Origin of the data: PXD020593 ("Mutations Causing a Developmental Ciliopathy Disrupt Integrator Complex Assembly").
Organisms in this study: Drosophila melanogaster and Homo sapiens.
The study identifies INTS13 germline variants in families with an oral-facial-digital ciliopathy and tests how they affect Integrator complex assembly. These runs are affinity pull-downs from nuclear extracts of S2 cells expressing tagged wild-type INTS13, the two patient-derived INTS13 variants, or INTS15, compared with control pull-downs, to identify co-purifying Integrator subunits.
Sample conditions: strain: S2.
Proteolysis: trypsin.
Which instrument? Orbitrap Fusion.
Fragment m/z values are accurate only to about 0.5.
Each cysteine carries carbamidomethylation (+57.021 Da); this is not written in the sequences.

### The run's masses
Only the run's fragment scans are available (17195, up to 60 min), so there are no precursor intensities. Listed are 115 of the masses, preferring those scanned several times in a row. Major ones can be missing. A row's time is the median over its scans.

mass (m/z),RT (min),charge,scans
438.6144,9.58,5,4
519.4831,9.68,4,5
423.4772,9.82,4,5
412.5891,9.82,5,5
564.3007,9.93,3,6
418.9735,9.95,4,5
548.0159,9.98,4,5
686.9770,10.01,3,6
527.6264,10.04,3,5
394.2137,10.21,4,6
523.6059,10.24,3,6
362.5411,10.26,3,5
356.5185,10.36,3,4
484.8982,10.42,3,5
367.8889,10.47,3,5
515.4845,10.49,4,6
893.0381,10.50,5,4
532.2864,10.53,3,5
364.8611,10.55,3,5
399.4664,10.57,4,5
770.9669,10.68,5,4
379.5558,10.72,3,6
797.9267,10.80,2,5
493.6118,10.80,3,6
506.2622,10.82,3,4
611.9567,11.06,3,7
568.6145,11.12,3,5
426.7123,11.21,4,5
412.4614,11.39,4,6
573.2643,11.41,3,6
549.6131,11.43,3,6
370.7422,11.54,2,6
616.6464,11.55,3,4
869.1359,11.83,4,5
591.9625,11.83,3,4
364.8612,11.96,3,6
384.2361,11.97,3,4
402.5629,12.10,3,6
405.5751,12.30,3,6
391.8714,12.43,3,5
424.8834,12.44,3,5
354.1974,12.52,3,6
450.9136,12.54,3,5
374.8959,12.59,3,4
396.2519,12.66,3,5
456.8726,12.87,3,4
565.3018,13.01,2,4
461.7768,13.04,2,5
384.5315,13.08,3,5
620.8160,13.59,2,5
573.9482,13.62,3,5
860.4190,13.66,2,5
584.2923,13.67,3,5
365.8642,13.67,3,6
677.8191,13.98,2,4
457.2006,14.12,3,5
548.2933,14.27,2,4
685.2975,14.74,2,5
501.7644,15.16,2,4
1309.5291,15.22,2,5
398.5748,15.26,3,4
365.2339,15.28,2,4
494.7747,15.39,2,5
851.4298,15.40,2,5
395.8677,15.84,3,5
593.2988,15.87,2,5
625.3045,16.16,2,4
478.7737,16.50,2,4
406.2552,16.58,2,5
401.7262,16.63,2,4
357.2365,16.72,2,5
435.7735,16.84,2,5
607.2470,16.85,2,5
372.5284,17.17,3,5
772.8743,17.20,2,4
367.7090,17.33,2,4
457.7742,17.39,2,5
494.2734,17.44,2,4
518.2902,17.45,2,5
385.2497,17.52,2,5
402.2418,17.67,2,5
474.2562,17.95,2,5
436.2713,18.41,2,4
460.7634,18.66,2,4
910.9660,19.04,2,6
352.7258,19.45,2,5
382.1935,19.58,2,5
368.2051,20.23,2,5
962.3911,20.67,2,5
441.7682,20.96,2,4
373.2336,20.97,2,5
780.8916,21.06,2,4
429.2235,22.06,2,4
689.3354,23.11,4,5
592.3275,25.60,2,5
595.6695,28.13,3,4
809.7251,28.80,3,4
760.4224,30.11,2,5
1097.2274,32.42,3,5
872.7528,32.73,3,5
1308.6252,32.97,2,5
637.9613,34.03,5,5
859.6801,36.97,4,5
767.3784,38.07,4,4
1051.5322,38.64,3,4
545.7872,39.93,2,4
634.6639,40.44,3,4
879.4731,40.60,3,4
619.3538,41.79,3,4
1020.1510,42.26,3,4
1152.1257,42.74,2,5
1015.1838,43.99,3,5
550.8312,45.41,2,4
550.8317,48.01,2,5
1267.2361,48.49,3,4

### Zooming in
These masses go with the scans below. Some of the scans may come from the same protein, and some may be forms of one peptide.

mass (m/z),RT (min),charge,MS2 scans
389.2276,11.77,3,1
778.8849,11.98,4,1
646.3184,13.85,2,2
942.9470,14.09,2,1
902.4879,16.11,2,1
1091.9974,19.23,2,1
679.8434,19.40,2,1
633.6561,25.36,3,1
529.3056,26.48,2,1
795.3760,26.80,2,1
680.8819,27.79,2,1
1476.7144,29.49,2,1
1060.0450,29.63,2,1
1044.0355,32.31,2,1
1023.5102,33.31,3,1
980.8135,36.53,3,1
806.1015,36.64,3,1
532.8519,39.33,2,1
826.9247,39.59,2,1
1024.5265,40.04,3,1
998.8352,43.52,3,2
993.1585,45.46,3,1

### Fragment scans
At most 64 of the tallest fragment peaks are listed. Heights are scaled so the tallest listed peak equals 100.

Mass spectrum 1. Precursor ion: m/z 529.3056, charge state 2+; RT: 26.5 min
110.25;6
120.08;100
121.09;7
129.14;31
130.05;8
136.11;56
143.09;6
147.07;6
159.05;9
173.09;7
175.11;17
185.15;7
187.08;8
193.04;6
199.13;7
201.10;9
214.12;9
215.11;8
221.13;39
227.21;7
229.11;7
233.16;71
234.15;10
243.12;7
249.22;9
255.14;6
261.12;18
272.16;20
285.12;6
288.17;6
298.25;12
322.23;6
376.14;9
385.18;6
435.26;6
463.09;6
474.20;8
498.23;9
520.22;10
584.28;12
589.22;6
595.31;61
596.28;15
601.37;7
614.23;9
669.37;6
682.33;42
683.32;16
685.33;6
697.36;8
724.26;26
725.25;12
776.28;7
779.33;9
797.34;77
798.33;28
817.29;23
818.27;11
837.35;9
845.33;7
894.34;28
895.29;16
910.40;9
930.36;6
Proposed sequence: FLDSPLLPR, near certain, 99%
Peak assignments:
110.25;6 (?)
120.08;100 (?)
121.09;7 (?)
129.14;31 (?)
130.05;8 (?)
136.11;56 (?)
143.09;6 (?)
147.07;6 (?)
159.05;9 (?)
173.09;7 (?)
175.11;17 (y1)
185.15;7 (?)
187.08;8 (?)
193.04;6 (?)
199.13;7 (?)
201.10;9 (?)
214.12;9 (?)
215.11;8 (?)
221.13;39 (?)
227.21;7 (?)
229.11;7 (?)
233.16;71 (a2)
234.15;10 (?)
243.12;7 (b2-18)
249.22;9 (?)
255.14;6 (y2-17)
261.12;18 (b2)
272.16;20 (y2)
285.12;6 (?)
288.17;6 (?)
298.25;12 (y5(2+))
322.23;6 (?)
376.14;9 (b3)
385.18;6 (y3)
435.26;6 (?)
463.09;6 (b4)
474.20;8 (?)
498.23;9 (y4)
520.22;10 (precursor-18(2+))
584.28;12 (?)
589.22;6 (?)
595.31;61 (y5)
596.28;15 (y5 M+1)
601.37;7 (?)
614.23;9 (?)
669.37;6 (?)
682.33;42 (y6)
683.32;16 (y6 M+1)
685.33;6 (?)
697.36;8 (?)
724.26;26 (?)
725.25;12 (?)
776.28;7 (?)
779.33;9 (y7-18)
797.34;77 (y7)
798.33;28 (y7 M+1)
817.29;23 (?)
818.27;11 (?)
837.35;9 (?)
845.33;7 (?)
894.34;28 (?)
895.29;16 (?)
910.40;9 (y8)
930.36;6 (?)

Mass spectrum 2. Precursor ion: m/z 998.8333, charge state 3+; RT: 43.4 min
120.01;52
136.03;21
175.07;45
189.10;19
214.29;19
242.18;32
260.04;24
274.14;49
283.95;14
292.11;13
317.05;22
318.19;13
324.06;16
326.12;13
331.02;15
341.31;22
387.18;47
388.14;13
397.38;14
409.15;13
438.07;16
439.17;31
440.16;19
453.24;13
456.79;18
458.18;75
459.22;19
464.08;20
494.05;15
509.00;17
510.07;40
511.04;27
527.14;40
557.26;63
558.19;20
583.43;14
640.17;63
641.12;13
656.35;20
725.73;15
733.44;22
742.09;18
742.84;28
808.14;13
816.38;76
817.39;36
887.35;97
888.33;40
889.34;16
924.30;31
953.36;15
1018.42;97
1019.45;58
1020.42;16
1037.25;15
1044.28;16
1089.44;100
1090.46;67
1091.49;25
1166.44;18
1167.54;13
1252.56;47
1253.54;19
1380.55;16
Proposed sequence: QIVDAPEGNIELFGMQYAMACVVAIVR, near certain, 99%
Peak assignments:
120.01;52 (Imm-F)
136.03;21 (Imm-Y)
175.07;45 (y1)
189.10;19 (?)
214.29;19 (?)
242.18;32 (b2)
260.04;24 (?)
274.14;49 (y2)
283.95;14 (?)
292.11;13 (?)
317.05;22 (?)
318.19;13 (?)
324.06;16 (b3-17)
326.12;13 (?)
331.02;15 (?)
341.31;22 (?)
387.18;47 (y3)
388.14;13 (y3 M+1)
397.38;14 (?)
409.15;13 (?)
438.07;16 (b4-18)
439.17;31 (?)
440.16;19 (?)
453.24;13 (?)
456.79;18 (?)
458.18;75 (y4)
459.22;19 (y4 M+1)
464.08;20 (?)
494.05;15 (?)
509.00;17 (?)
510.07;40 (?)
511.04;27 (?)
527.14;40 (b5)
557.26;63 (y5)
558.19;20 (y5 M+1)
583.43;14 (?)
640.17;63 (b12(2+))
641.12;13 (?)
656.35;20 (y6)
725.73;15 (?)
733.44;22 (b14-18(2+))
742.09;18 (?)
742.84;28 (b14(2+))
808.14;13 (b15(2+))
816.38;76 (y7)
817.39;36 (y7 M+1)
887.35;97 (y8)
888.33;40 (y8 M+1)
889.34;16 (?)
924.30;31 (b9)
953.36;15 (b17(2+))
1018.42;97 (y9)
1019.45;58 (y9 M+1)
1020.42;16 (?)
1037.25;15 (?)
1044.28;16 (?)
1089.44;100 (y10)
1090.46;67 (y10 M+1)
1091.49;25 (?)
1166.44;18 (b11)
1167.54;13 (b11 M+1)
1252.56;47 (y11)
1253.54;19 (y11 M+1)
1380.55;16 (y12)

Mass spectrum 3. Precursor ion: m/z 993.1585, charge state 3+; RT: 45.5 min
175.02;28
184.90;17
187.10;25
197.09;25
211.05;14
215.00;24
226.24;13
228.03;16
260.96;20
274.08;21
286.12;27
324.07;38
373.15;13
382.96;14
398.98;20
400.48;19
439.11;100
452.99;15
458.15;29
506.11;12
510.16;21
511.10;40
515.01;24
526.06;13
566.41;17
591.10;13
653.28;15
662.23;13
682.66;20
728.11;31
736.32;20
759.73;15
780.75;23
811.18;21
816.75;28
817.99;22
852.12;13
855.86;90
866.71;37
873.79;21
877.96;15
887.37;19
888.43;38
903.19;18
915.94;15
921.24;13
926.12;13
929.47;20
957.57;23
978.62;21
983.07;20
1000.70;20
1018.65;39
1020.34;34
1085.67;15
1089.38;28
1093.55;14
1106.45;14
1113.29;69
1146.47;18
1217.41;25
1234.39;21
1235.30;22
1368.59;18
Against scan 2, the neutral mass is about 17.02 Da lighter. Shared peaks include scan 2's y1, y2, y4, y8, y9 and y10. Shifted by that mass: that scan's b5 to 510.16.
Proposed sequence: (-17.03)-QIVDAPEGNIELFGMQYAMACVVAIVR, near certain, 99%
Peak assignments:
175.02;28 (y1)
184.90;17 (?)
187.10;25 (?)
197.09;25 (a2)
211.05;14 (?)
215.00;24 (?)
226.24;13 (?)
228.03;16 (?)
260.96;20 (?)
274.08;21 (y2)
286.12;27 (?)
324.07;38 (b3)
373.15;13 (?)
382.96;14 (?)
398.98;20 (?)
400.48;19 (?)
439.11;100 (b4)
452.99;15 (?)
458.15;29 (y4)
506.11;12 (?)
510.16;21 (b5)
511.10;40 (?)
515.01;24 (?)
526.06;13 (?)
566.41;17 (?)
591.10;13 (?)
653.28;15 (?)
662.23;13 (?)
682.66;20 (?)
728.11;31 (?)
736.32;20 (b7)
759.73;15 (?)
780.75;23 (?)
811.18;21 (?)
816.75;28 (?)
817.99;22 (?)
852.12;13 (?)
855.86;90 (?)
866.71;37 (?)
873.79;21 (?)
877.96;15 (?)
887.37;19 (y8)
888.43;38 (?)
903.19;18 (?)
915.94;15 (?)
921.24;13 (?)
926.12;13 (?)
929.47;20 (?)
957.57;23 (?)
978.62;21 (?)
983.07;20 (?)
1000.70;20 (?)
1018.65;39 (y9)
1020.34;34 (b10)
1085.67;15 (?)
1089.38;28 (y10)
1093.55;14 (?)
1106.45;14 (?)
1113.29;69 (?)
1146.47;18 (?)
1217.41;25 (?)
1234.39;21 (?)
1235.30;22 (?)
1368.59;18 (?)

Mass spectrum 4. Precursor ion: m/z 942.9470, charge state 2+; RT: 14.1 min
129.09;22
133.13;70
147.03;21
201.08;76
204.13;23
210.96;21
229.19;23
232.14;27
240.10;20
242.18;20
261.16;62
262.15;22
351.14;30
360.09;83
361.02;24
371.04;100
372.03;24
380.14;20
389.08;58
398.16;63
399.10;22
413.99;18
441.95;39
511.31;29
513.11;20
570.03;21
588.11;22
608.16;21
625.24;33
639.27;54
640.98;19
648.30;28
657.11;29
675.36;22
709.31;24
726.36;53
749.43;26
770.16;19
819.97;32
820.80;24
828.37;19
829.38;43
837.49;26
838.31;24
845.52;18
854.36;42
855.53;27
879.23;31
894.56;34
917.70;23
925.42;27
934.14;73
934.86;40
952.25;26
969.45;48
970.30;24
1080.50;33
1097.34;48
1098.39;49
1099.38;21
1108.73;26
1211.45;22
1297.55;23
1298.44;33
Proposed sequence: EVCAQSLQDQTNLHNK, near certain, 99%
Peak assignments:
129.09;22 (y1-18)
133.13;70 (?)
147.03;21 (y1)
201.08;76 (a2)
204.13;23 (?)
210.96;21 (b2-18)
229.19;23 (b2)
232.14;27 (?)
240.10;20 (?)
242.18;20 (?)
261.16;62 (y2)
262.15;22 (?)
351.14;30 (?)
360.09;83 (?)
361.02;24 (?)
371.04;100 (b3-18)
372.03;24 (b3-18 M+1)
380.14;20 (y3-18)
389.08;58 (b3)
398.16;63 (y3)
399.10;22 (y3 M+1)
413.99;18 (?)
441.95;39 (?)
511.31;29 (y4)
513.11;20 (?)
570.03;21 (?)
588.11;22 (b5)
608.16;21 (y5-17)
625.24;33 (y5)
639.27;54 (?)
640.98;19 (?)
648.30;28 (?)
657.11;29 (b6-18)
675.36;22 (b6)
709.31;24 (y6-17)
726.36;53 (y6)
749.43;26 (?)
770.16;19 (?)
819.97;32 (?)
820.80;24 (?)
828.37;19 (?)
829.38;43 (y14(2+))
837.49;26 (?)
838.31;24 (?)
845.52;18 (?)
854.36;42 (y7)
855.53;27 (y7 M+1)
879.23;31 (?)
894.56;34 (?)
917.70;23 (?)
925.42;27 (?)
934.14;73 (precursor-18(2+))
934.86;40 (precursor-17(2+))
952.25;26 (?)
969.45;48 (y8)
970.30;24 (y8 M+1)
1080.50;33 (?)
1097.34;48 (y9)
1098.39;49 (?)
1099.38;21 (?)
1108.73;26 (?)
1211.45;22 (?)
1297.55;23 (y11)
1298.44;33 (?)

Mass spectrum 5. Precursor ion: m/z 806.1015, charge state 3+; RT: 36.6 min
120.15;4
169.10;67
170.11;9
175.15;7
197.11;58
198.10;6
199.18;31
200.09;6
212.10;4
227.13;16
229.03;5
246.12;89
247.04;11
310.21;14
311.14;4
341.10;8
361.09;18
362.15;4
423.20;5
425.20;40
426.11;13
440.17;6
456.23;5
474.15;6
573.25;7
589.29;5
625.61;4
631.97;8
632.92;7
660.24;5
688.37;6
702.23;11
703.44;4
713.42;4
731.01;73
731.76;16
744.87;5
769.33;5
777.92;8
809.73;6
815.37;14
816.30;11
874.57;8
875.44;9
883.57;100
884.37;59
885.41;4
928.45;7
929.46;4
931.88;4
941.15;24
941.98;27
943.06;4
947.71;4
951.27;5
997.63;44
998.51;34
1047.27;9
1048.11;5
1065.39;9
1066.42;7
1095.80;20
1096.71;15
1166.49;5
Proposed sequence: LLPVLDPNEVCTHLLEVLN(+0.98)AR, near certain, 99%
Peak assignments:
120.15;4 (?)
169.10;67 (?)
170.11;9 (?)
175.15;7 (y1)
197.11;58 (?)
198.10;6 (?)
199.18;31 (a2)
200.09;6 (?)
212.10;4 (?)
227.13;16 (b2)
229.03;5 (y2-17)
246.12;89 (y2)
247.04;11 (?)
310.21;14 (?)
311.14;4 (?)
341.10;8 (?)
361.09;18 (y3)
362.15;4 (y3 M+1)
423.20;5 (b4)
425.20;40 (?)
426.11;13 (?)
440.17;6 (?)
456.23;5 (y4-18)
474.15;6 (y4)
573.25;7 (y5)
589.29;5 (?)
625.61;4 (?)
631.97;8 (?)
632.92;7 (?)
660.24;5 (?)
688.37;6 (?)
702.23;11 (y6)
703.44;4 (?)
713.42;4 (y12(2+))
731.01;73 (y19(3+))
731.76;16 (?)
744.87;5 (b13(2+))
769.33;5 (?)
777.92;8 (y13(2+))
809.73;6 (?)
815.37;14 (y7)
816.30;11 (?)
874.57;8 (y15-18(2+))
875.44;9 (?)
883.57;100 (y15(2+))
884.37;59 (?)
885.41;4 (?)
928.45;7 (y8)
929.46;4 (y8 M+1)
931.88;4 (y16-18(2+))
941.15;24 (y16(2+))
941.98;27 (?)
943.06;4 (?)
947.71;4 (?)
951.27;5 (?)
997.63;44 (y17(2+))
998.51;34 (?)
1047.27;9 (y18(2+))
1048.11;5 (?)
1065.39;9 (y9)
1066.42;7 (y9 M+1)
1095.80;20 (y19(2+))
1096.71;15 (?)
1166.49;5 (y10)

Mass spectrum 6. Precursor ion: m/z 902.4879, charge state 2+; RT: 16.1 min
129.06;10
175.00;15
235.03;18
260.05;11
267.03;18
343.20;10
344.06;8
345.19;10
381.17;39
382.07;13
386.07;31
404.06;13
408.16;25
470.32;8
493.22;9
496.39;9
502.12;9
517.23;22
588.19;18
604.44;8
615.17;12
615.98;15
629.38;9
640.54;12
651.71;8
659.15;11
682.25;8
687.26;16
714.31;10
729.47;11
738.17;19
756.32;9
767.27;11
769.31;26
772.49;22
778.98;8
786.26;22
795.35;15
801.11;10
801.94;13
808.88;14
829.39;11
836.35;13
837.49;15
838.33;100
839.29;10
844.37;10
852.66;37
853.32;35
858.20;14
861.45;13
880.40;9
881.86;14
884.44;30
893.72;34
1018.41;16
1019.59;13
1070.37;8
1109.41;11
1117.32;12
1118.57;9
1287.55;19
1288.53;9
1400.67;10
Proposed sequence: HEHIAVVSTQVTQNLK, near certain, 99%
Peak assignments:
129.06;10 (y1-18)
175.00;15 (?)
235.03;18 (?)
260.05;11 (y2)
267.03;18 (b2)
343.20;10 (?)
344.06;8 (?)
345.19;10 (?)
381.17;39 (?)
382.07;13 (?)
386.07;31 (b3-18)
404.06;13 (b3)
408.16;25 (?)
470.32;8 (?)
493.22;9 (?)
496.39;9 (?)
502.12;9 (y4)
517.23;22 (b4)
588.19;18 (b5)
604.44;8 (?)
615.17;12 (?)
615.98;15 (?)
629.38;9 (?)
640.54;12 (?)
651.71;8 (b12(2+))
659.15;11 (?)
682.25;8 (?)
687.26;16 (b6)
714.31;10 (?)
729.47;11 (?)
738.17;19 (?)
756.32;9 (?)
767.27;11 (?)
769.31;26 (y14(2+) or b7-17)
772.49;22 (?)
778.98;8 (?)
786.26;22 (b7)
795.35;15 (?)
801.11;10 (?)
801.94;13 (?)
808.88;14 (?)
829.39;11 (b15(2+))
836.35;13 (?)
837.49;15 (?)
838.33;100 (?)
839.29;10 (?)
844.37;10 (?)
852.66;37 (?)
853.32;35 (?)
858.20;14 (?)
861.45;13 (?)
880.40;9 (?)
881.86;14 (?)
884.44;30 (?)
893.72;34 (precursor-18(2+))
1018.41;16 (y9)
1019.59;13 (?)
1070.37;8 (?)
1109.41;11 (?)
1117.32;12 (?)
1118.57;9 (?)
1287.55;19 (y12)
1288.53;9 (y12 M+1)
1400.67;10 (y13)

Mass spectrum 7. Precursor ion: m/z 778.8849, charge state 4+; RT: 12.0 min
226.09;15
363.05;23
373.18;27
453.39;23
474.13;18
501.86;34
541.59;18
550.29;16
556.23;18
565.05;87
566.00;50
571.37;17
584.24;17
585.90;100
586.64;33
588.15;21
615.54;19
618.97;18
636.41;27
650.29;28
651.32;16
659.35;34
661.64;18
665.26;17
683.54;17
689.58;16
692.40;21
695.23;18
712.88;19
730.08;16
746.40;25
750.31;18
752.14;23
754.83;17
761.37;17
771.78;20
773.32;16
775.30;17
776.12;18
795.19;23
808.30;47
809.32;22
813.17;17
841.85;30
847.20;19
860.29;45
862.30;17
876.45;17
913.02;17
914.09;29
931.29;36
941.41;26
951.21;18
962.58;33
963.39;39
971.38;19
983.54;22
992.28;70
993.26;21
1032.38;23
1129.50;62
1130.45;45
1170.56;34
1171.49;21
Proposed sequence: NKPRPSQPPPAPPSN(+0.98)GSGGGTPTASNANTPTR isolated at M+1, very likely, 90%
Peak assignments:
226.09;15 (?)
363.05;23 (?)
373.18;27 (y3)
453.39;23 (b8(2+))
474.13;18 (y4)
501.86;34 (b9(2+))
541.59;18 (?)
550.29;16 (b10(2+))
556.23;18 (?)
565.05;87 (?)
566.00;50 (?)
571.37;17 (?)
584.24;17 (?)
585.90;100 (b11(2+))
586.64;33 (?)
588.15;21 (y5)
615.54;19 (?)
618.97;18 (?)
636.41;27 (?)
650.29;28 (?)
651.32;16 (?)
659.35;34 (y6)
661.64;18 (?)
665.26;17 (?)
683.54;17 (?)
689.58;16 (?)
692.40;21 (?)
695.23;18 (?)
712.88;19 (?)
730.08;16 (?)
746.40;25 (?)
750.31;18 (?)
752.14;23 (?)
754.83;17 (?)
761.37;17 (?)
771.78;20 (?)
773.32;16 (y7)
775.30;17 (?)
776.12;18 (?)
795.19;23 (?)
808.30;47 (b7)
809.32;22 (b7 M+1)
813.17;17 (?)
841.85;30 (?)
847.20;19 (?)
860.29;45 (y8)
862.30;17 (?)
876.45;17 (?)
913.02;17 (b19(2+))
914.09;29 (?)
931.29;36 (y9)
941.41;26 (b20(2+))
951.21;18 (?)
962.58;33 (?)
963.39;39 (?)
971.38;19 (y21(2+))
983.54;22 (?)
992.28;70 (b21(2+))
993.26;21 (?)
1032.38;23 (y10)
1129.50;62 (y11)
1130.45;45 (y11 M+1)
1170.56;34 (b11)
1171.49;21 (b11 M+1)

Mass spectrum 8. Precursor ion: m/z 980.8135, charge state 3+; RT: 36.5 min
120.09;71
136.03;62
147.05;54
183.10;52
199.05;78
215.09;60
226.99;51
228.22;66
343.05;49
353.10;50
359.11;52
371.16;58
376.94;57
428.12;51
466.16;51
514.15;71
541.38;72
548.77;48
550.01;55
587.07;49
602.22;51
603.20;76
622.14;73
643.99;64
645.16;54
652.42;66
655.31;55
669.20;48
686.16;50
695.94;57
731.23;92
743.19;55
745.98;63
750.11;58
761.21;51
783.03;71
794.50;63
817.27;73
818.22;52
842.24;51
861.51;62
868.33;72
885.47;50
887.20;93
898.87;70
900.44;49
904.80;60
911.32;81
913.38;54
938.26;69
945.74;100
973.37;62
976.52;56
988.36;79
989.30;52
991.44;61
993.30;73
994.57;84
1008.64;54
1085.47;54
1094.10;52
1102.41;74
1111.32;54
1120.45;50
Proposed sequence: LEQLGAMSLPDAEELQNLQEELANER, toss-up, 60%
Peak assignments:
120.09;71 (?)
136.03;62 (?)
147.05;54 (?)
183.10;52 (?)
199.05;78 (?)
215.09;60 (a2)
226.99;51 (?)
228.22;66 (?)
343.05;49 (a3)
353.10;50 (?)
359.11;52 (?)
371.16;58 (b3)
376.94;57 (?)
428.12;51 (?)
466.16;51 (?)
514.15;71 (?)
541.38;72 (?)
548.77;48 (?)
550.01;55 (?)
587.07;49 (?)
602.22;51 (y5)
603.20;76 (?)
622.14;73 (?)
643.99;64 (?)
645.16;54 (?)
652.42;66 (?)
655.31;55 (?)
669.20;48 (?)
686.16;50 (?)
695.94;57 (?)
731.23;92 (y6)
743.19;55 (b7 or b14(2+))
745.98;63 (?)
750.11;58 (?)
761.21;51 (?)
783.03;71 (?)
794.50;63 (?)
817.27;73 (?)
818.22;52 (?)
842.24;51 (?)
861.51;62 (?)
868.33;72 (?)
885.47;50 (?)
887.20;93 (?)
898.87;70 (?)
900.44;49 (?)
904.80;60 (?)
911.32;81 (?)
913.38;54 (?)
938.26;69 (?)
945.74;100 (?)
973.37;62 (?)
976.52;56 (?)
988.36;79 (y8)
989.30;52 (y8 M+1)
991.44;61 (?)
993.30;73 (?)
994.57;84 (?)
1008.64;54 (?)
1085.47;54 (?)
1094.10;52 (?)
1102.41;74 (?)
1111.32;54 (?)
1120.45;50 (?)

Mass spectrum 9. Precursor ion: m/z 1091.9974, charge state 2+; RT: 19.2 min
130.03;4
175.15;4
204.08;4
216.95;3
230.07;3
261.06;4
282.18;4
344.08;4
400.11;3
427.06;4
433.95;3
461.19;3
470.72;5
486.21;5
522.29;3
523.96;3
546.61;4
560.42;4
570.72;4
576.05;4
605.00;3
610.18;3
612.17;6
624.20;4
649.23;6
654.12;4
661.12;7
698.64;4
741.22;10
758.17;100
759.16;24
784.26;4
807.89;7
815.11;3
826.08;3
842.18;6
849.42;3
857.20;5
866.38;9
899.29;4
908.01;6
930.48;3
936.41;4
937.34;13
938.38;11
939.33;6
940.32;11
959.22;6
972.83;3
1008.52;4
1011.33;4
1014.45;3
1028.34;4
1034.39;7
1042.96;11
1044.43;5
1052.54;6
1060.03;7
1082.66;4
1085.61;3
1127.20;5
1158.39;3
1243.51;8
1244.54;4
Proposed sequence: QQVMEHIAAGCTVPPNSTDQ, very likely, 90%
Peak assignments:
130.03;4 (?)
175.15;4 (?)
204.08;4 (?)
216.95;3 (?)
230.07;3 (?)
261.06;4 (?)
282.18;4 (?)
344.08;4 (?)
400.11;3 (?)
427.06;4 (?)
433.95;3 (?)
461.19;3 (?)
470.72;5 (?)
486.21;5 (?)
522.29;3 (?)
523.96;3 (?)
546.61;4 (?)
560.42;4 (?)
570.72;4 (?)
576.05;4 (?)
605.00;3 (?)
610.18;3 (?)
612.17;6 (?)
624.20;4 (?)
649.23;6 (?)
654.12;4 (?)
661.12;7 (y6)
698.64;4 (?)
741.22;10 (y7-17)
758.17;100 (y7)
759.16;24 (y7 M+1)
784.26;4 (y15(2+))
807.89;7 (?)
815.11;3 (?)
826.08;3 (?)
842.18;6 (?)
849.42;3 (?)
857.20;5 (y8)
866.38;9 (b7)
899.29;4 (?)
908.01;6 (?)
930.48;3 (?)
936.41;4 (?)
937.34;13 (b8)
938.38;11 (?)
939.33;6 (?)
940.32;11 (y9-18)
959.22;6 (?)
972.83;3 (?)
1008.52;4 (?)
1011.33;4 (?)
1014.45;3 (?)
1028.34;4 (?)
1034.39;7 (?)
1042.96;11 (?)
1044.43;5 (?)
1052.54;6 (?)
1060.03;7 (?)
1082.66;4 (?)
1085.61;3 (?)
1127.20;5 (?)
1158.39;3 (y11-17)
1243.51;8 (?)
1244.54;4 (?)

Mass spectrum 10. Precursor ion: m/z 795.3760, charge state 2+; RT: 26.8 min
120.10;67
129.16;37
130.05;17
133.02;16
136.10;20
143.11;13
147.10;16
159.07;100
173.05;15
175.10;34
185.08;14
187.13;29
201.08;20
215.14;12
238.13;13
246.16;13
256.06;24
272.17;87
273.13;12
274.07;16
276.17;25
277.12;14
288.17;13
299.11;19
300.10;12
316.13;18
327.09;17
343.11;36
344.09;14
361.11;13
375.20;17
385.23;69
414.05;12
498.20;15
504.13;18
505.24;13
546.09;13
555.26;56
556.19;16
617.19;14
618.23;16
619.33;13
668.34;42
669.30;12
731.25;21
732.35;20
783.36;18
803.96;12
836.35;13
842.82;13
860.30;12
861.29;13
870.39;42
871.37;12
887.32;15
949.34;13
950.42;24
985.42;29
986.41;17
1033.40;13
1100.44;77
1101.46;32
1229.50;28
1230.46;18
Proposed sequence: SSWEDDSDIGIIPR, near certain, 99%
Peak assignments:
120.10;67 (?)
129.16;37 (?)
130.05;17 (?)
133.02;16 (?)
136.10;20 (?)
143.11;13 (?)
147.10;16 (a2)
159.07;100 (Imm-W)
173.05;15 (?)
175.10;34 (y1)
185.08;14 (?)
187.13;29 (?)
201.08;20 (?)
215.14;12 (?)
238.13;13 (?)
246.16;13 (?)
256.06;24 (?)
272.17;87 (y2)
273.13;12 (?)
274.07;16 (?)
276.17;25 (?)
277.12;14 (?)
288.17;13 (?)
299.11;19 (?)
300.10;12 (?)
316.13;18 (?)
327.09;17 (?)
343.11;36 (b3-18)
344.09;14 (?)
361.11;13 (b3)
375.20;17 (?)
385.23;69 (y3)
414.05;12 (?)
498.20;15 (y4)
504.13;18 (?)
505.24;13 (?)
546.09;13 (?)
555.26;56 (y5)
556.19;16 (y5 M+1)
617.19;14 (?)
618.23;16 (?)
619.33;13 (?)
668.34;42 (y6)
669.30;12 (y6 M+1)
731.25;21 (?)
732.35;20 (?)
783.36;18 (y7)
803.96;12 (?)
836.35;13 (?)
842.82;13 (?)
860.30;12 (?)
861.29;13 (?)
870.39;42 (y8)
871.37;12 (y8 M+1)
887.32;15 (?)
949.34;13 (?)
950.42;24 (?)
985.42;29 (y9)
986.41;17 (y9 M+1)
1033.40;13 (?)
1100.44;77 (y10)
1101.46;32 (y10 M+1)
1229.50;28 (y11)
1230.46;18 (y11 M+1)

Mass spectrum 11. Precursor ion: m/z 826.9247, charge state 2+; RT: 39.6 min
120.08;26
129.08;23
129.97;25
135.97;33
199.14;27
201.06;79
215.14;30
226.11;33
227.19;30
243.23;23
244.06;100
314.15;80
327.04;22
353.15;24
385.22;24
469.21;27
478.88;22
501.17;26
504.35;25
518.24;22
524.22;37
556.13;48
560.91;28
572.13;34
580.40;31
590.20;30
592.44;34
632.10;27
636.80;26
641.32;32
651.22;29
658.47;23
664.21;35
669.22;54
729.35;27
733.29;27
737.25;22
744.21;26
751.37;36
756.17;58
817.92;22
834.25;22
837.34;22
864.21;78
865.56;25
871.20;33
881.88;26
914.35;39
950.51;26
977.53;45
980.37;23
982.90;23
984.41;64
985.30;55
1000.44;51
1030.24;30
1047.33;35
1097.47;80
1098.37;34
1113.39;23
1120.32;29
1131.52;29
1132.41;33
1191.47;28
Proposed sequence: AELLELLDSYFDPK, near certain, 99%
Peak assignments:
120.08;26 (Imm-F)
129.08;23 (y1-18)
129.97;25 (y1-17)
135.97;33 (Imm-Y)
199.14;27 (?)
201.06;79 (b2)
215.14;30 (?)
226.11;33 (y2-18)
227.19;30 (?)
243.23;23 (?)
244.06;100 (y2)
314.15;80 (b3)
327.04;22 (?)
353.15;24 (?)
385.22;24 (?)
469.21;27 (?)
478.88;22 (?)
501.17;26 (?)
504.35;25 (?)
518.24;22 (?)
524.22;37 (?)
556.13;48 (b5)
560.91;28 (?)
572.13;34 (?)
580.40;31 (?)
590.20;30 (?)
592.44;34 (?)
632.10;27 (?)
636.80;26 (?)
641.32;32 (?)
651.22;29 (b6-18 or y5-18)
658.47;23 (?)
664.21;35 (?)
669.22;54 (y5 or b6)
729.35;27 (?)
733.29;27 (?)
737.25;22 (?)
744.21;26 (?)
751.37;36 (?)
756.17;58 (y6)
817.92;22 (precursor-18(2+))
834.25;22 (?)
837.34;22 (?)
864.21;78 (?)
865.56;25 (?)
871.20;33 (y7)
881.88;26 (?)
914.35;39 (?)
950.51;26 (?)
977.53;45 (?)
980.37;23 (?)
982.90;23 (?)
984.41;64 (y8)
985.30;55 (?)
1000.44;51 (?)
1030.24;30 (?)
1047.33;35 (?)
1097.47;80 (y9)
1098.37;34 (y9 M+1)
1113.39;23 (?)
1120.32;29 (?)
1131.52;29 (?)
1132.41;33 (?)
1191.47;28 (?)

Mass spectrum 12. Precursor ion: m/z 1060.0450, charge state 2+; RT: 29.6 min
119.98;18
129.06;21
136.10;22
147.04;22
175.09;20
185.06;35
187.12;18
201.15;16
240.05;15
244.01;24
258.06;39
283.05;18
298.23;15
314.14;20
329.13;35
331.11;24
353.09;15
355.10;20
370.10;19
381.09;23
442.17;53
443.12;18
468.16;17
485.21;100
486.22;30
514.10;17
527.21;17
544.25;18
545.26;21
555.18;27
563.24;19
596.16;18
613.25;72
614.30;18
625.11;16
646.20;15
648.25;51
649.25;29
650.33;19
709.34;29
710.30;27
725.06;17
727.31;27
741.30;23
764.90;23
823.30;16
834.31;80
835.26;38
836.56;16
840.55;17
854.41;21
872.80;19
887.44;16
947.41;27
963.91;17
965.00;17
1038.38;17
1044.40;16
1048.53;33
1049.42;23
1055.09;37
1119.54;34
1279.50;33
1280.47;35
Proposed sequence: IAEQIATLCATLGEYPNVR, near certain, 99%
Peak assignments:
119.98;18 (?)
129.06;21 (?)
136.10;22 (Imm-Y)
147.04;22 (?)
175.09;20 (y1)
185.06;35 (b2)
187.12;18 (?)
201.15;16 (?)
240.05;15 (?)
244.01;24 (?)
258.06;39 (?)
283.05;18 (?)
298.23;15 (?)
314.14;20 (b3)
329.13;35 (?)
331.11;24 (?)
353.09;15 (?)
355.10;20 (?)
370.10;19 (y3-18)
381.09;23 (?)
442.17;53 (b4)
443.12;18 (b4 M+1)
468.16;17 (y4-17)
485.21;100 (y4)
486.22;30 (y4 M+1)
514.10;17 (?)
527.21;17 (a5)
544.25;18 (?)
545.26;21 (?)
555.18;27 (b5)
563.24;19 (?)
596.16;18 (?)
613.25;72 (?)
614.30;18 (?)
625.11;16 (?)
646.20;15 (?)
648.25;51 (y5)
649.25;29 (y5 M+1)
650.33;19 (?)
709.34;29 (b7-18)
710.30;27 (?)
725.06;17 (?)
727.31;27 (b7)
741.30;23 (?)
764.90;23 (?)
823.30;16 (b8-17)
834.31;80 (y7)
835.26;38 (y7 M+1)
836.56;16 (?)
840.55;17 (b8)
854.41;21 (?)
872.80;19 (?)
887.44;16 (?)
947.41;27 (y8)
963.91;17 (?)
965.00;17 (?)
1038.38;17 (?)
1044.40;16 (?)
1048.53;33 (y9)
1049.42;23 (y9 M+1)
1055.09;37 (?)
1119.54;34 (y10)
1279.50;33 (y11)
1280.47;35 (?)

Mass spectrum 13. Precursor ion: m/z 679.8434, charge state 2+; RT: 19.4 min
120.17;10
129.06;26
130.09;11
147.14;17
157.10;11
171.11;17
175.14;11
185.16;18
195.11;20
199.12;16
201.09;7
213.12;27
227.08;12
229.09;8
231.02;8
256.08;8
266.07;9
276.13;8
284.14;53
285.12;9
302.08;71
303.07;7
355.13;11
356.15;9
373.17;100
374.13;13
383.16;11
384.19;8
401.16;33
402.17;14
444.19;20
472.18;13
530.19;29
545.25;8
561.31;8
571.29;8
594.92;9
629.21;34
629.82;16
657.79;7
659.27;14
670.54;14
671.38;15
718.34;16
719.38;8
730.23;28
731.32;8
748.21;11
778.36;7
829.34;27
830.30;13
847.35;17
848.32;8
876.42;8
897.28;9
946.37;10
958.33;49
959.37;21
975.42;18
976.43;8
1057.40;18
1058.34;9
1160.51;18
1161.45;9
Proposed sequence: (+42.01)-STAVEVANTAPEK, near certain, 99%
Peak assignments:
120.17;10 (?)
129.06;26 (y1-18)
130.09;11 (?)
147.14;17 (y1)
157.10;11 (?)
171.11;17 (?)
175.14;11 (?)
185.16;18 (?)
195.11;20 (?)
199.12;16 (?)
201.09;7 (?)
213.12;27 (b2-18)
227.08;12 (?)
229.09;8 (?)
231.02;8 (b2)
256.08;8 (?)
266.07;9 (?)
276.13;8 (y2)
284.14;53 (b3-18)
285.12;9 (?)
302.08;71 (b3)
303.07;7 (?)
355.13;11 (y3-18)
356.15;9 (?)
373.17;100 (y3)
374.13;13 (y3 M+1)
383.16;11 (b4-18)
384.19;8 (?)
401.16;33 (b4)
402.17;14 (?)
444.19;20 (y4)
472.18;13 (?)
530.19;29 (b5)
545.25;8 (y5)
561.31;8 (?)
571.29;8 (?)
594.92;9 (?)
629.21;34 (b6)
629.82;16 (?)
657.79;7 (?)
659.27;14 (y6)
670.54;14 (?)
671.38;15 (?)
718.34;16 (?)
719.38;8 (?)
730.23;28 (y7)
731.32;8 (y7 M+1)
748.21;11 (?)
778.36;7 (?)
829.34;27 (y8)
830.30;13 (y8 M+1)
847.35;17 (?)
848.32;8 (?)
876.42;8 (?)
897.28;9 (?)
946.37;10 (?)
958.33;49 (y9)
959.37;21 (y9 M+1)
975.42;18 (?)
976.43;8 (?)
1057.40;18 (y10)
1058.34;9 (y10 M+1)
1160.51;18 (?)
1161.45;9 (?)

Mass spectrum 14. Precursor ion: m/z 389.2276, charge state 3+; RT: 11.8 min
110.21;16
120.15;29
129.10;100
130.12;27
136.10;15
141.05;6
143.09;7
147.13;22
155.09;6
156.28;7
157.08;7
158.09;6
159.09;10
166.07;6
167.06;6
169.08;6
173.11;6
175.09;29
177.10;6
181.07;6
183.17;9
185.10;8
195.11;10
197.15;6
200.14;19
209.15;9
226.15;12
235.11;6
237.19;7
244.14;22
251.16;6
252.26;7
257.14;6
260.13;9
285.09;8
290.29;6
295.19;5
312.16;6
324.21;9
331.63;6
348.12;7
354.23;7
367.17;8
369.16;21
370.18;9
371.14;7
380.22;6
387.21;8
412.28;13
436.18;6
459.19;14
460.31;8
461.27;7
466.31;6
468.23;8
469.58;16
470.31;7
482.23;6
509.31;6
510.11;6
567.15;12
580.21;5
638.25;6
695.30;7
Proposed sequence: NLKDHVAQLK, near certain, 99%
Peak assignments:
110.21;16 (Imm-H)
120.15;29 (?)
129.10;100 (y1-18)
130.12;27 (?)
136.10;15 (?)
141.05;6 (?)
143.09;7 (?)
147.13;22 (y1)
155.09;6 (?)
156.28;7 (?)
157.08;7 (?)
158.09;6 (?)
159.09;10 (?)
166.07;6 (?)
167.06;6 (?)
169.08;6 (?)
173.11;6 (?)
175.09;29 (?)
177.10;6 (?)
181.07;6 (?)
183.17;9 (?)
185.10;8 (?)
195.11;10 (?)
197.15;6 (?)
200.14;19 (a2)
209.15;9 (?)
226.15;12 (?)
235.11;6 (?)
237.19;7 (?)
244.14;22 (?)
251.16;6 (?)
252.26;7 (?)
257.14;6 (?)
260.13;9 (y2)
285.09;8 (?)
290.29;6 (?)
295.19;5 (?)
312.16;6 (?)
324.21;9 (?)
331.63;6 (?)
348.12;7 (?)
354.23;7 (?)
367.17;8 (?)
369.16;21 (?)
370.18;9 (?)
371.14;7 (?)
380.22;6 (?)
387.21;8 (?)
412.28;13 (?)
436.18;6 (?)
459.19;14 (y4)
460.31;8 (?)
461.27;7 (?)
466.31;6 (?)
468.23;8 (?)
469.58;16 (y8(2+))
470.31;7 (?)
482.23;6 (?)
509.31;6 (?)
510.11;6 (?)
567.15;12 (?)
580.21;5 (?)
638.25;6 (?)
695.30;7 (y6)

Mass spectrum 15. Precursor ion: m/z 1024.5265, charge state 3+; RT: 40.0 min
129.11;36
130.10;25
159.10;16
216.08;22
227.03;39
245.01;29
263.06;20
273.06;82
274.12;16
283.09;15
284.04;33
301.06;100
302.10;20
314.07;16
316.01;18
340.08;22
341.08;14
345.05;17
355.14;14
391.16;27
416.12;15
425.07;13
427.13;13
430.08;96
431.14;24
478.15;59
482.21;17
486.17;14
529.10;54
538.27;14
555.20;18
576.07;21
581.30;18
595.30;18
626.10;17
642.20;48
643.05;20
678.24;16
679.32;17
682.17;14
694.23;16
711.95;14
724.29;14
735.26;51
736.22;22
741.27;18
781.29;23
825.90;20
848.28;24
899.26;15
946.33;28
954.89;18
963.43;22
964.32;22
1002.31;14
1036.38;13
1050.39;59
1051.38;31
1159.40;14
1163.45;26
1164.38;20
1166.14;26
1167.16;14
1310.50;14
Proposed sequence: NWEVLVGSSHILSPEIFLSDLGSLSKED, near certain, 99%
Peak assignments:
129.11;36 (?)
130.10;25 (?)
159.10;16 (Imm-W)
216.08;22 (?)
227.03;39 (?)
245.01;29 (y2-18)
263.06;20 (y2)
273.06;82 (a2)
274.12;16 (?)
283.09;15 (b2-18)
284.04;33 (b2-17)
301.06;100 (b2)
302.10;20 (?)
314.07;16 (?)
316.01;18 (?)
340.08;22 (?)
341.08;14 (?)
345.05;17 (?)
355.14;14 (?)
391.16;27 (y3)
416.12;15 (?)
425.07;13 (?)
427.13;13 (?)
430.08;96 (b3)
431.14;24 (b3 M+1)
478.15;59 (y4)
482.21;17 (y9(2+))
486.17;14 (?)
529.10;54 (b4)
538.27;14 (?)
555.20;18 (b10(2+))
576.07;21 (?)
581.30;18 (?)
595.30;18 (?)
626.10;17 (?)
642.20;48 (b5)
643.05;20 (b5 M+1)
678.24;16 (y6)
679.32;17 (?)
682.17;14 (?)
694.23;16 (?)
711.95;14 (b13(2+))
724.29;14 (b6-17)
735.26;51 (y7)
736.22;22 (y7 M+1)
741.27;18 (b6)
781.29;23 (b7-17)
825.90;20 (y15(2+))
848.28;24 (y8)
899.26;15 (?)
946.33;28 (?)
954.89;18 (b17(2+))
963.43;22 (y9)
964.32;22 (?)
1002.31;14 (?)
1036.38;13 (?)
1050.39;59 (y10)
1051.38;31 (y10 M+1)
1159.40;14 (?)
1163.45;26 (y11)
1164.38;20 (y11 M+1)
1166.14;26 (y22(2+))
1167.16;14 (?)
1310.50;14 (y12)

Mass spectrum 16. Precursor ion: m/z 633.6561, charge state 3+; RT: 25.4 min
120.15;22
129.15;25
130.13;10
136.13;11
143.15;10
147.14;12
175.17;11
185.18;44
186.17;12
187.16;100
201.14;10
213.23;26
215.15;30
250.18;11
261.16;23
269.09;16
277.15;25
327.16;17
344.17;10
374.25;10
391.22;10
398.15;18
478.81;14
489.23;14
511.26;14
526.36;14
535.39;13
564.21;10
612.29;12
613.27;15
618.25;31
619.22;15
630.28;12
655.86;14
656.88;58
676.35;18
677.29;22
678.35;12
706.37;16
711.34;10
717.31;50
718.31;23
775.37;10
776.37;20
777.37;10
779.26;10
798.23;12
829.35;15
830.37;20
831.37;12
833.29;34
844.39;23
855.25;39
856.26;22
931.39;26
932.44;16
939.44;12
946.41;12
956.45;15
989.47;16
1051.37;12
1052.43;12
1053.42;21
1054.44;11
Proposed sequence: MHEISAEGITLVEDINK, near certain, 99%
Peak assignments:
120.15;22 (?)
129.15;25 (?)
130.13;10 (?)
136.13;11 (?)
143.15;10 (?)
147.14;12 (y1)
175.17;11 (?)
185.18;44 (?)
186.17;12 (?)
187.16;100 (?)
201.14;10 (?)
213.23;26 (?)
215.15;30 (?)
250.18;11 (?)
261.16;23 (y2)
269.09;16 (b2)
277.15;25 (?)
327.16;17 (?)
344.17;10 (?)
374.25;10 (y3)
391.22;10 (?)
398.15;18 (b3)
478.81;14 (?)
489.23;14 (y4)
511.26;14 (b4)
526.36;14 (b10-18(2+))
535.39;13 (b10(2+))
564.21;10 (?)
612.29;12 (?)
613.27;15 (?)
618.25;31 (y5)
619.22;15 (y5 M+1)
630.28;12 (?)
655.86;14 (?)
656.88;58 (?)
676.35;18 (?)
677.29;22 (?)
678.35;12 (?)
706.37;16 (?)
711.34;10 (?)
717.31;50 (y6)
718.31;23 (y6 M+1)
775.37;10 (?)
776.37;20 (?)
777.37;10 (?)
779.26;10 (?)
798.23;12 (b7)
829.35;15 (?)
830.37;20 (y7)
831.37;12 (y7 M+1)
833.29;34 (?)
844.39;23 (?)
855.25;39 (b8)
856.26;22 (b8 M+1)
931.39;26 (y8)
932.44;16 (y8 M+1)
939.44;12 (?)
946.41;12 (?)
956.45;15 (?)
989.47;16 (?)
1051.37;12 (?)
1052.43;12 (?)
1053.42;21 (?)
1054.44;11 (?)

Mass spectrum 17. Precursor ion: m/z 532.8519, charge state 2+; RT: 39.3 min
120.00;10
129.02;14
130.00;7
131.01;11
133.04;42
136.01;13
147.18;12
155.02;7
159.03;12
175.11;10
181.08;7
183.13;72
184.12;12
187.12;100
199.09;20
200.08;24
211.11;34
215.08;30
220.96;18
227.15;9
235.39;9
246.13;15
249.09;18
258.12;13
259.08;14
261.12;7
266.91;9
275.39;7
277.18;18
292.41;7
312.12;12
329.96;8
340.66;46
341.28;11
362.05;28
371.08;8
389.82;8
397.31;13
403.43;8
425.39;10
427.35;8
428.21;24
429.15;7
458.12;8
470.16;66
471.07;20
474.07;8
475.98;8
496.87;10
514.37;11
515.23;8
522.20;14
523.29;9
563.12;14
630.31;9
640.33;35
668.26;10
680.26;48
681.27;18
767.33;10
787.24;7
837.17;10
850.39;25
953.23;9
Proposed sequence: no confident match

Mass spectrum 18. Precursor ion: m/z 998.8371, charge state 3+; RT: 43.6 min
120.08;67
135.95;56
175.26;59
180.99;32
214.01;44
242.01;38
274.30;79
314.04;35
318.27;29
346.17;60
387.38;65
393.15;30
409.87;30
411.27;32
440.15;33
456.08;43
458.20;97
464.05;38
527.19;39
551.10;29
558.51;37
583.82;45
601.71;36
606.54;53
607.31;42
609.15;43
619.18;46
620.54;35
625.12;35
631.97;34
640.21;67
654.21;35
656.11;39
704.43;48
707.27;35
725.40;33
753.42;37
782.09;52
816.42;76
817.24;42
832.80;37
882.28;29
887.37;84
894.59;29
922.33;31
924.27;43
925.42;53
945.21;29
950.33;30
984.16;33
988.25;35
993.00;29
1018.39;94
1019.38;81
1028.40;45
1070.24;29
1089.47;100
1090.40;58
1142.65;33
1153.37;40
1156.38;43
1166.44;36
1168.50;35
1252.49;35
Same precursor as scan 2 and at about the same time. Shared peaks include that scan's y3, y4, y6, y7, y8, y9, y10 and y11.
Proposed sequence: QIVDAPEGNIELFGMQYAMACVVAIVR, near certain, 99%
Peak assignments:
120.08;67 (Imm-F)
135.95;56 (Imm-Y)
175.26;59 (y1)
180.99;32 (?)
214.01;44 (a2)
242.01;38 (b2)
274.30;79 (y2)
314.04;35 (?)
318.27;29 (?)
346.17;60 (?)
387.38;65 (y3)
393.15;30 (?)
409.87;30 (?)
411.27;32 (?)
440.15;33 (y4-18)
456.08;43 (b4)
458.20;97 (y4)
464.05;38 (?)
527.19;39 (b5)
551.10;29 (?)
558.51;37 (?)
583.82;45 (?)
601.71;36 (?)
606.54;53 (?)
607.31;42 (?)
609.15;43 (?)
619.18;46 (?)
620.54;35 (?)
625.12;35 (?)
631.97;34 (?)
640.21;67 (?)
654.21;35 (?)
656.11;39 (y6)
704.43;48 (?)
707.27;35 (?)
725.40;33 (?)
753.42;37 (b7)
782.09;52 (?)
816.42;76 (y7)
817.24;42 (y7 M+1)
832.80;37 (?)
882.28;29 (?)
887.37;84 (y8)
894.59;29 (?)
922.33;31 (?)
924.27;43 (b9)
925.42;53 (?)
945.21;29 (?)
950.33;30 (?)
984.16;33 (?)
988.25;35 (?)
993.00;29 (precursor-18(3+))
1018.39;94 (y9)
1019.38;81 (?)
1028.40;45 (?)
1070.24;29 (?)
1089.47;100 (y10)
1090.40;58 (y10 M+1)
1142.65;33 (?)
1153.37;40 (?)
1156.38;43 (?)
1166.44;36 (b11)
1168.50;35 (?)
1252.49;35 (y11)

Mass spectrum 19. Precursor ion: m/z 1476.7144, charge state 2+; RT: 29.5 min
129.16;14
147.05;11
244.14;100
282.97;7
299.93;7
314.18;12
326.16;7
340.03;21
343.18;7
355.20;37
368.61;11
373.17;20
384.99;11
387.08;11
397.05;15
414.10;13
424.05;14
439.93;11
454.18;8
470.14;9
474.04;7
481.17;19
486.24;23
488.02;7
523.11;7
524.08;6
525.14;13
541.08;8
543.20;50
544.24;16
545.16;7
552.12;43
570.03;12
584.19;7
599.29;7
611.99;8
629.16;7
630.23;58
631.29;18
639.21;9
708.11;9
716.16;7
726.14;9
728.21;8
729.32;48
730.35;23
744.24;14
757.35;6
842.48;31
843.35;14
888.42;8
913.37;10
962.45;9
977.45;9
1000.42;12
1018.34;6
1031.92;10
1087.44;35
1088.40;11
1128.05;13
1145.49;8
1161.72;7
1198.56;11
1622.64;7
Proposed sequence: GGAGAGAGASSGSGSIADFTASQSSAIVSGLEPK, very likely, 90%
Peak assignments:
129.16;14 (?)
147.05;11 (y1)
244.14;100 (y2)
282.97;7 (?)
299.93;7 (?)
314.18;12 (b5)
326.16;7 (?)
340.03;21 (?)
343.18;7 (a6)
355.20;37 (y3-18)
368.61;11 (?)
373.17;20 (y3)
384.99;11 (?)
387.08;11 (?)
397.05;15 (?)
414.10;13 (a7)
424.05;14 (b7-18)
439.93;11 (?)
454.18;8 (?)
470.14;9 (?)
474.04;7 (?)
481.17;19 (b8-18)
486.24;23 (y4)
488.02;7 (?)
523.11;7 (?)
524.08;6 (?)
525.14;13 (y5-18)
541.08;8 (?)
543.20;50 (y5)
544.24;16 (y5 M+1)
545.16;7 (?)
552.12;43 (b9-18)
570.03;12 (?)
584.19;7 (?)
599.29;7 (?)
611.99;8 (?)
629.16;7 (a10)
630.23;58 (y6)
631.29;18 (y6 M+1)
639.21;9 (b10-18)
708.11;9 (?)
716.16;7 (a11)
726.14;9 (b11-18)
728.21;8 (?)
729.32;48 (y7)
730.35;23 (y7 M+1)
744.24;14 (b11)
757.35;6 (?)
842.48;31 (y8)
843.35;14 (y8 M+1)
888.42;8 (b13)
913.37;10 (y9)
962.45;9 (?)
977.45;9 (?)
1000.42;12 (y10)
1018.34;6 (?)
1031.92;10 (?)
1087.44;35 (y11)
1088.40;11 (y11 M+1)
1128.05;13 (?)
1145.49;8 (b16)
1161.72;7 (?)
1198.56;11 (y12-17 or b17-18)
1622.64;7 (a21)

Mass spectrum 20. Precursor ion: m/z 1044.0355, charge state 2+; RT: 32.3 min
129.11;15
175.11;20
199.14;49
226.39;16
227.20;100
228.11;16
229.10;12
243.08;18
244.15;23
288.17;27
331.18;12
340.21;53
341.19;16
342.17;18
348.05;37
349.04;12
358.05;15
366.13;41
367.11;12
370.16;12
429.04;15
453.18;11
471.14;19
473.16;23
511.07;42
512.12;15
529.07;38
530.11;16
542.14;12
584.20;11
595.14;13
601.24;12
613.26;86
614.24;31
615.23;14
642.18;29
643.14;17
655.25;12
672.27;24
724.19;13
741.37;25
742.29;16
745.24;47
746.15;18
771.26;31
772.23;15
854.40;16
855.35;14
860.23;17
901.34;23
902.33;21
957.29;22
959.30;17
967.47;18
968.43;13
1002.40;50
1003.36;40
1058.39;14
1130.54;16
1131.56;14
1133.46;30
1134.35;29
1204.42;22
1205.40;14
Proposed sequence: LIILDEADAMTNDAQNALR, very likely, 90%
Peak assignments:
129.11;15 (?)
175.11;20 (y1)
199.14;49 (a2)
226.39;16 (?)
227.20;100 (b2)
228.11;16 (?)
229.10;12 (?)
243.08;18 (?)
244.15;23 (?)
288.17;27 (y2)
331.18;12 (?)
340.21;53 (b3)
341.19;16 (?)
342.17;18 (y3-17)
348.05;37 (?)
349.04;12 (?)
358.05;15 (?)
366.13;41 (?)
367.11;12 (?)
370.16;12 (?)
429.04;15 (?)
453.18;11 (b4)
471.14;19 (?)
473.16;23 (y4)
511.07;42 (?)
512.12;15 (?)
529.07;38 (?)
530.11;16 (?)
542.14;12 (?)
584.20;11 (y5-17)
595.14;13 (?)
601.24;12 (y5)
613.26;86 (?)
614.24;31 (?)
615.23;14 (?)
642.18;29 (?)
643.14;17 (?)
655.25;12 (y6-17)
672.27;24 (y6)
724.19;13 (?)
741.37;25 (?)
742.29;16 (?)
745.24;47 (?)
746.15;18 (?)
771.26;31 (?)
772.23;15 (?)
854.40;16 (?)
855.35;14 (?)
860.23;17 (?)
901.34;23 (y8)
902.33;21 (?)
957.29;22 (?)
959.30;17 (?)
967.47;18 (?)
968.43;13 (?)
1002.40;50 (y9)
1003.36;40 (y9 M+1)
1058.39;14 (?)
1130.54;16 (?)
1131.56;14 (?)
1133.46;30 (y10)
1134.35;29 (?)
1204.42;22 (y11)
1205.40;14 (y11 M+1)

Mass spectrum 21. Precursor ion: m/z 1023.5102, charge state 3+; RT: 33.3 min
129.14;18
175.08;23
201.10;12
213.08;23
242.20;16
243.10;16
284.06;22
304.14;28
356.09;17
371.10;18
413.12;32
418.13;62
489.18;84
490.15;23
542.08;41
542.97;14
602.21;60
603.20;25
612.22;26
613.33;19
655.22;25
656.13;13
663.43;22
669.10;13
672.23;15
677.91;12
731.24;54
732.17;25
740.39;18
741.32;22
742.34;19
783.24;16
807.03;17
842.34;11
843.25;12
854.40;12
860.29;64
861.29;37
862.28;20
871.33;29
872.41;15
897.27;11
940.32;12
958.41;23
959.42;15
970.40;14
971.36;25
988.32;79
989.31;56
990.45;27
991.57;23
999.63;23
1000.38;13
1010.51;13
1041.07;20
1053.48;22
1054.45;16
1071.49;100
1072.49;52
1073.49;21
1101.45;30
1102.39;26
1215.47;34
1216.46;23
Proposed sequence: KLEQLGAMSLPDAEELQNLQEELANER, near certain, 99%
Peak assignments:
129.14;18 (?)
175.08;23 (y1)
201.10;12 (?)
213.08;23 (?)
242.20;16 (b2)
243.10;16 (?)
284.06;22 (?)
304.14;28 (y2)
356.09;17 (?)
371.10;18 (b3)
413.12;32 (?)
418.13;62 (y3)
489.18;84 (y4)
490.15;23 (y4 M+1)
542.08;41 (?)
542.97;14 (?)
602.21;60 (y5)
603.20;25 (y5 M+1)
612.22;26 (b5)
613.33;19 (?)
655.22;25 (?)
656.13;13 (?)
663.43;22 (?)
669.10;13 (?)
672.23;15 (y11(2+))
677.91;12 (b13(2+))
731.24;54 (y6)
732.17;25 (y6 M+1)
740.39;18 (b7)
741.32;22 (?)
742.34;19 (?)
783.24;16 (?)
807.03;17 (b15(2+))
842.34;11 (y7-18)
843.25;12 (y7-17)
854.40;12 (b16-18(2+) or b8-17)
860.29;64 (y7)
861.29;37 (y7 M+1)
862.28;20 (?)
871.33;29 (b8)
872.41;15 (b8 M+1)
897.27;11 (?)
940.32;12 (b9-18)
958.41;23 (b9)
959.42;15 (b9 M+1)
970.40;14 (y8-18)
971.36;25 (y8-17)
988.32;79 (y8)
989.31;56 (y8 M+1)
990.45;27 (?)
991.57;23 (?)
999.63;23 (y17(2+))
1000.38;13 (?)
1010.51;13 (?)
1041.07;20 (b19(2+))
1053.48;22 (b10-18)
1054.45;16 (?)
1071.49;100 (b10)
1072.49;52 (b10 M+1)
1073.49;21 (?)
1101.45;30 (y9)
1102.39;26 (y9 M+1)
1215.47;34 (y10)
1216.46;23 (y10 M+1)

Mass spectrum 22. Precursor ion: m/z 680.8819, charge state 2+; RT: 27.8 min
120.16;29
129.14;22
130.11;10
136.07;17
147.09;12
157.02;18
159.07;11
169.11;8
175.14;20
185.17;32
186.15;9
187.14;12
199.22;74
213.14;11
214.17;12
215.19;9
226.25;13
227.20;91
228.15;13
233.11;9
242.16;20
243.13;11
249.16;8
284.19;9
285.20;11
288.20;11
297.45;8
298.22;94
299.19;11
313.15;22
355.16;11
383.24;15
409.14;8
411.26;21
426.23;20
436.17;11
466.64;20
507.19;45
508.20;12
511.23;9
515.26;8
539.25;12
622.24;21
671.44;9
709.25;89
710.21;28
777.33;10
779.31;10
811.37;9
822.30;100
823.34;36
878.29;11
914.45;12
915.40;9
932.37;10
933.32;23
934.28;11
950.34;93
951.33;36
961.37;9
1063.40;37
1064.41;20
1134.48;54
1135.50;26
Proposed sequence: LLALQLSDANFR, near certain, 99%
Peak assignments:
120.16;29 (Imm-F)
129.14;22 (?)
130.11;10 (?)
136.07;17 (?)
147.09;12 (?)
157.02;18 (y1-18)
159.07;11 (?)
169.11;8 (?)
175.14;20 (y1)
185.17;32 (?)
186.15;9 (?)
187.14;12 (?)
199.22;74 (a2)
213.14;11 (?)
214.17;12 (?)
215.19;9 (?)
226.25;13 (?)
227.20;91 (b2)
228.15;13 (?)
233.11;9 (?)
242.16;20 (?)
243.13;11 (?)
249.16;8 (?)
284.19;9 (?)
285.20;11 (?)
288.20;11 (?)
297.45;8 (?)
298.22;94 (b3)
299.19;11 (?)
313.15;22 (?)
355.16;11 (y6(2+))
383.24;15 (a4)
409.14;8 (?)
411.26;21 (b4)
426.23;20 (?)
436.17;11 (y3)
466.64;20 (?)
507.19;45 (y4)
508.20;12 (y4 M+1)
511.23;9 (a5)
515.26;8 (?)
539.25;12 (b5)
622.24;21 (y5)
671.44;9 (?)
709.25;89 (y6)
710.21;28 (y6 M+1)
777.33;10 (?)
779.31;10 (?)
811.37;9 (?)
822.30;100 (y7)
823.34;36 (y7 M+1)
878.29;11 (?)
914.45;12 (?)
915.40;9 (?)
932.37;10 (y8-18)
933.32;23 (?)
934.28;11 (?)
950.34;93 (y8)
951.33;36 (y8 M+1)
961.37;9 (?)
1063.40;37 (y9)
1064.41;20 (y9 M+1)
1134.48;54 (y10)
1135.50;26 (y10 M+1)

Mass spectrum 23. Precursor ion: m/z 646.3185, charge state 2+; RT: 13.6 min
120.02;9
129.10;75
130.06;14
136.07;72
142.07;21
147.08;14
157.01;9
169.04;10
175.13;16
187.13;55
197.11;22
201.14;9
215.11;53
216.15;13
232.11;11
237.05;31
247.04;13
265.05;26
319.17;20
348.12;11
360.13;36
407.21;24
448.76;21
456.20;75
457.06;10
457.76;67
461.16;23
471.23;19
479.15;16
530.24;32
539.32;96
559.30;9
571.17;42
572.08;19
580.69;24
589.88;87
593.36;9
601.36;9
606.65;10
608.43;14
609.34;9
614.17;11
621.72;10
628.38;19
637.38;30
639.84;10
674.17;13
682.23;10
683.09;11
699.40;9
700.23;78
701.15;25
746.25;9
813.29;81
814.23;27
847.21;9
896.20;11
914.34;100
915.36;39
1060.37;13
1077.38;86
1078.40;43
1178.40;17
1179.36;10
Proposed sequence: ITYTLEDHSGR, near certain, 99%
Peak assignments:
120.02;9 (?)
129.10;75 (?)
130.06;14 (?)
136.07;72 (Imm-Y)
142.07;21 (?)
147.08;14 (?)
157.01;9 (y1-18)
169.04;10 (?)
175.13;16 (y1)
187.13;55 (a2)
197.11;22 (b2-18)
201.14;9 (?)
215.11;53 (b2)
216.15;13 (?)
232.11;11 (y2)
237.05;31 (?)
247.04;13 (?)
265.05;26 (?)
319.17;20 (y3)
348.12;11 (?)
360.13;36 (b3-18)
407.21;24 (y7(2+))
448.76;21 (?)
456.20;75 (y4)
457.06;10 (y4 M+1)
457.76;67 (y8(2+))
461.16;23 (b4-18)
471.23;19 (?)
479.15;16 (b4)
530.24;32 (?)
539.32;96 (y9(2+))
559.30;9 (b10(2+))
571.17;42 (y5)
572.08;19 (y5 M+1)
580.69;24 (?)
589.88;87 (y10(2+))
593.36;9 (?)
601.36;9 (?)
606.65;10 (?)
608.43;14 (?)
609.34;9 (?)
614.17;11 (?)
621.72;10 (?)
628.38;19 (?)
637.38;30 (precursor-18(2+))
639.84;10 (?)
674.17;13 (?)
682.23;10 (y6-18)
683.09;11 (?)
699.40;9 (?)
700.23;78 (y6)
701.15;25 (y6 M+1)
746.25;9 (?)
813.29;81 (y7)
814.23;27 (y7 M+1)
847.21;9 (?)
896.20;11 (?)
914.34;100 (y8)
915.36;39 (y8 M+1)
1060.37;13 (b9)
1077.38;86 (y9)
1078.40;43 (y9 M+1)
1178.40;17 (y10)
1179.36;10 (y10 M+1)

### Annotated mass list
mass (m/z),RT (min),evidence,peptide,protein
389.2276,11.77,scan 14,NLKDHVAQLK,Jra
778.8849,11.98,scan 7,NKPRPSQPPPAPPSN(+0.98)GSGGGTPTASNANTPTR isolated at M+1,SCAR
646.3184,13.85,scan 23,ITYTLEDHSGR,CG9273-PA (C0MJ04)
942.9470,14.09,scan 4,EVCAQSLQDQTNLHNK,a variant or close relative of Klp61F
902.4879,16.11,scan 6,HEHIAVVSTQVTQNLK,Rop
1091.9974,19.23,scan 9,QQVMEHIAAGCTVPPNSTDQ,Jra
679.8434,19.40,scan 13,(+42.01)-STAVEVANTAPEK,Hpr1
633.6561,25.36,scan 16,MHEISAEGITLVEDINK,Rop
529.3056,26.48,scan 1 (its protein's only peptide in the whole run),FLDSPLLPR,Tasp1 (rests on one peptide)
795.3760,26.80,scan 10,SSWEDDSDIGIIPR,Klp61F
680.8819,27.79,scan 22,LLALQLSDANFR,Hpr1
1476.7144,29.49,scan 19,GGAGAGAGASSGSGSIADFTASQSSAIVSGLEPK,CG9273-PA (C0MJ04)
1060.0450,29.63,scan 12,IAEQIATLCATLGEYPNVR,Rop
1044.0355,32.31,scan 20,LIILDEADAMTNDAQNALR,RfC3
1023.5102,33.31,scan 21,KLEQLGAMSLPDAEELQNLQEELANER,Klp61F
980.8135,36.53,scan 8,LEQLGAMSLPDAEELQNLQEELANER (uncertain),"Klp61F, if the peptide is right"
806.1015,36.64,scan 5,LLPVLDPNEVCTHLLEVLN(+0.98)AR,CG9273-PA (C0MJ04)
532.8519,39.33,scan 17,unassigned,-
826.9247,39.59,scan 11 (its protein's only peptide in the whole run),AELLELLDSYFDPK,exu (rests on one peptide)
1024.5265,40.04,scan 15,NWEVLVGSSHILSPEIFLSDLGSLSKED,Rop
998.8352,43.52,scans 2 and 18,QIVDAPEGNIELFGMQYAMACVVAIVR,CG9273-PA (C0MJ04)
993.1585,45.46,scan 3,(-17.03)-QIVDAPEGNIELFGMQYAMACVVAIVR,CG9273-PA (C0MJ04)

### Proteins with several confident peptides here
- Scans 2, 3, 5, 18, 19 and 23: 4 peptides of CG9273-PA (CG9273, C0MJ04). These scans cover residues 34-60, 69-79, 123-143 and 153-186 of its 246 residues.
- Scans 4, 10 and 21: 3 peptides of Kinesin-like protein Klp61F (Klp61F, P46863) or of its close relatives. Scan 8 may belong here too.
- Scans 6, 12, 15 and 16: 4 peptides of Protein ROP (Rop, Q07327). These scans cover residues 58-74, 183-201, 302-317 and 570-597 of its 597 residues.
- Scans 9 and 14: 2 peptides of Transcription factor Jra (Jra, P18289). These scans cover residues 260-289 of its 289 residues.
- Scans 13 and 22: 2 peptides of Hpr1 (Hpr1, Q9VNI8). These scans cover residues 2-14 and 317-328 of its 701 residues.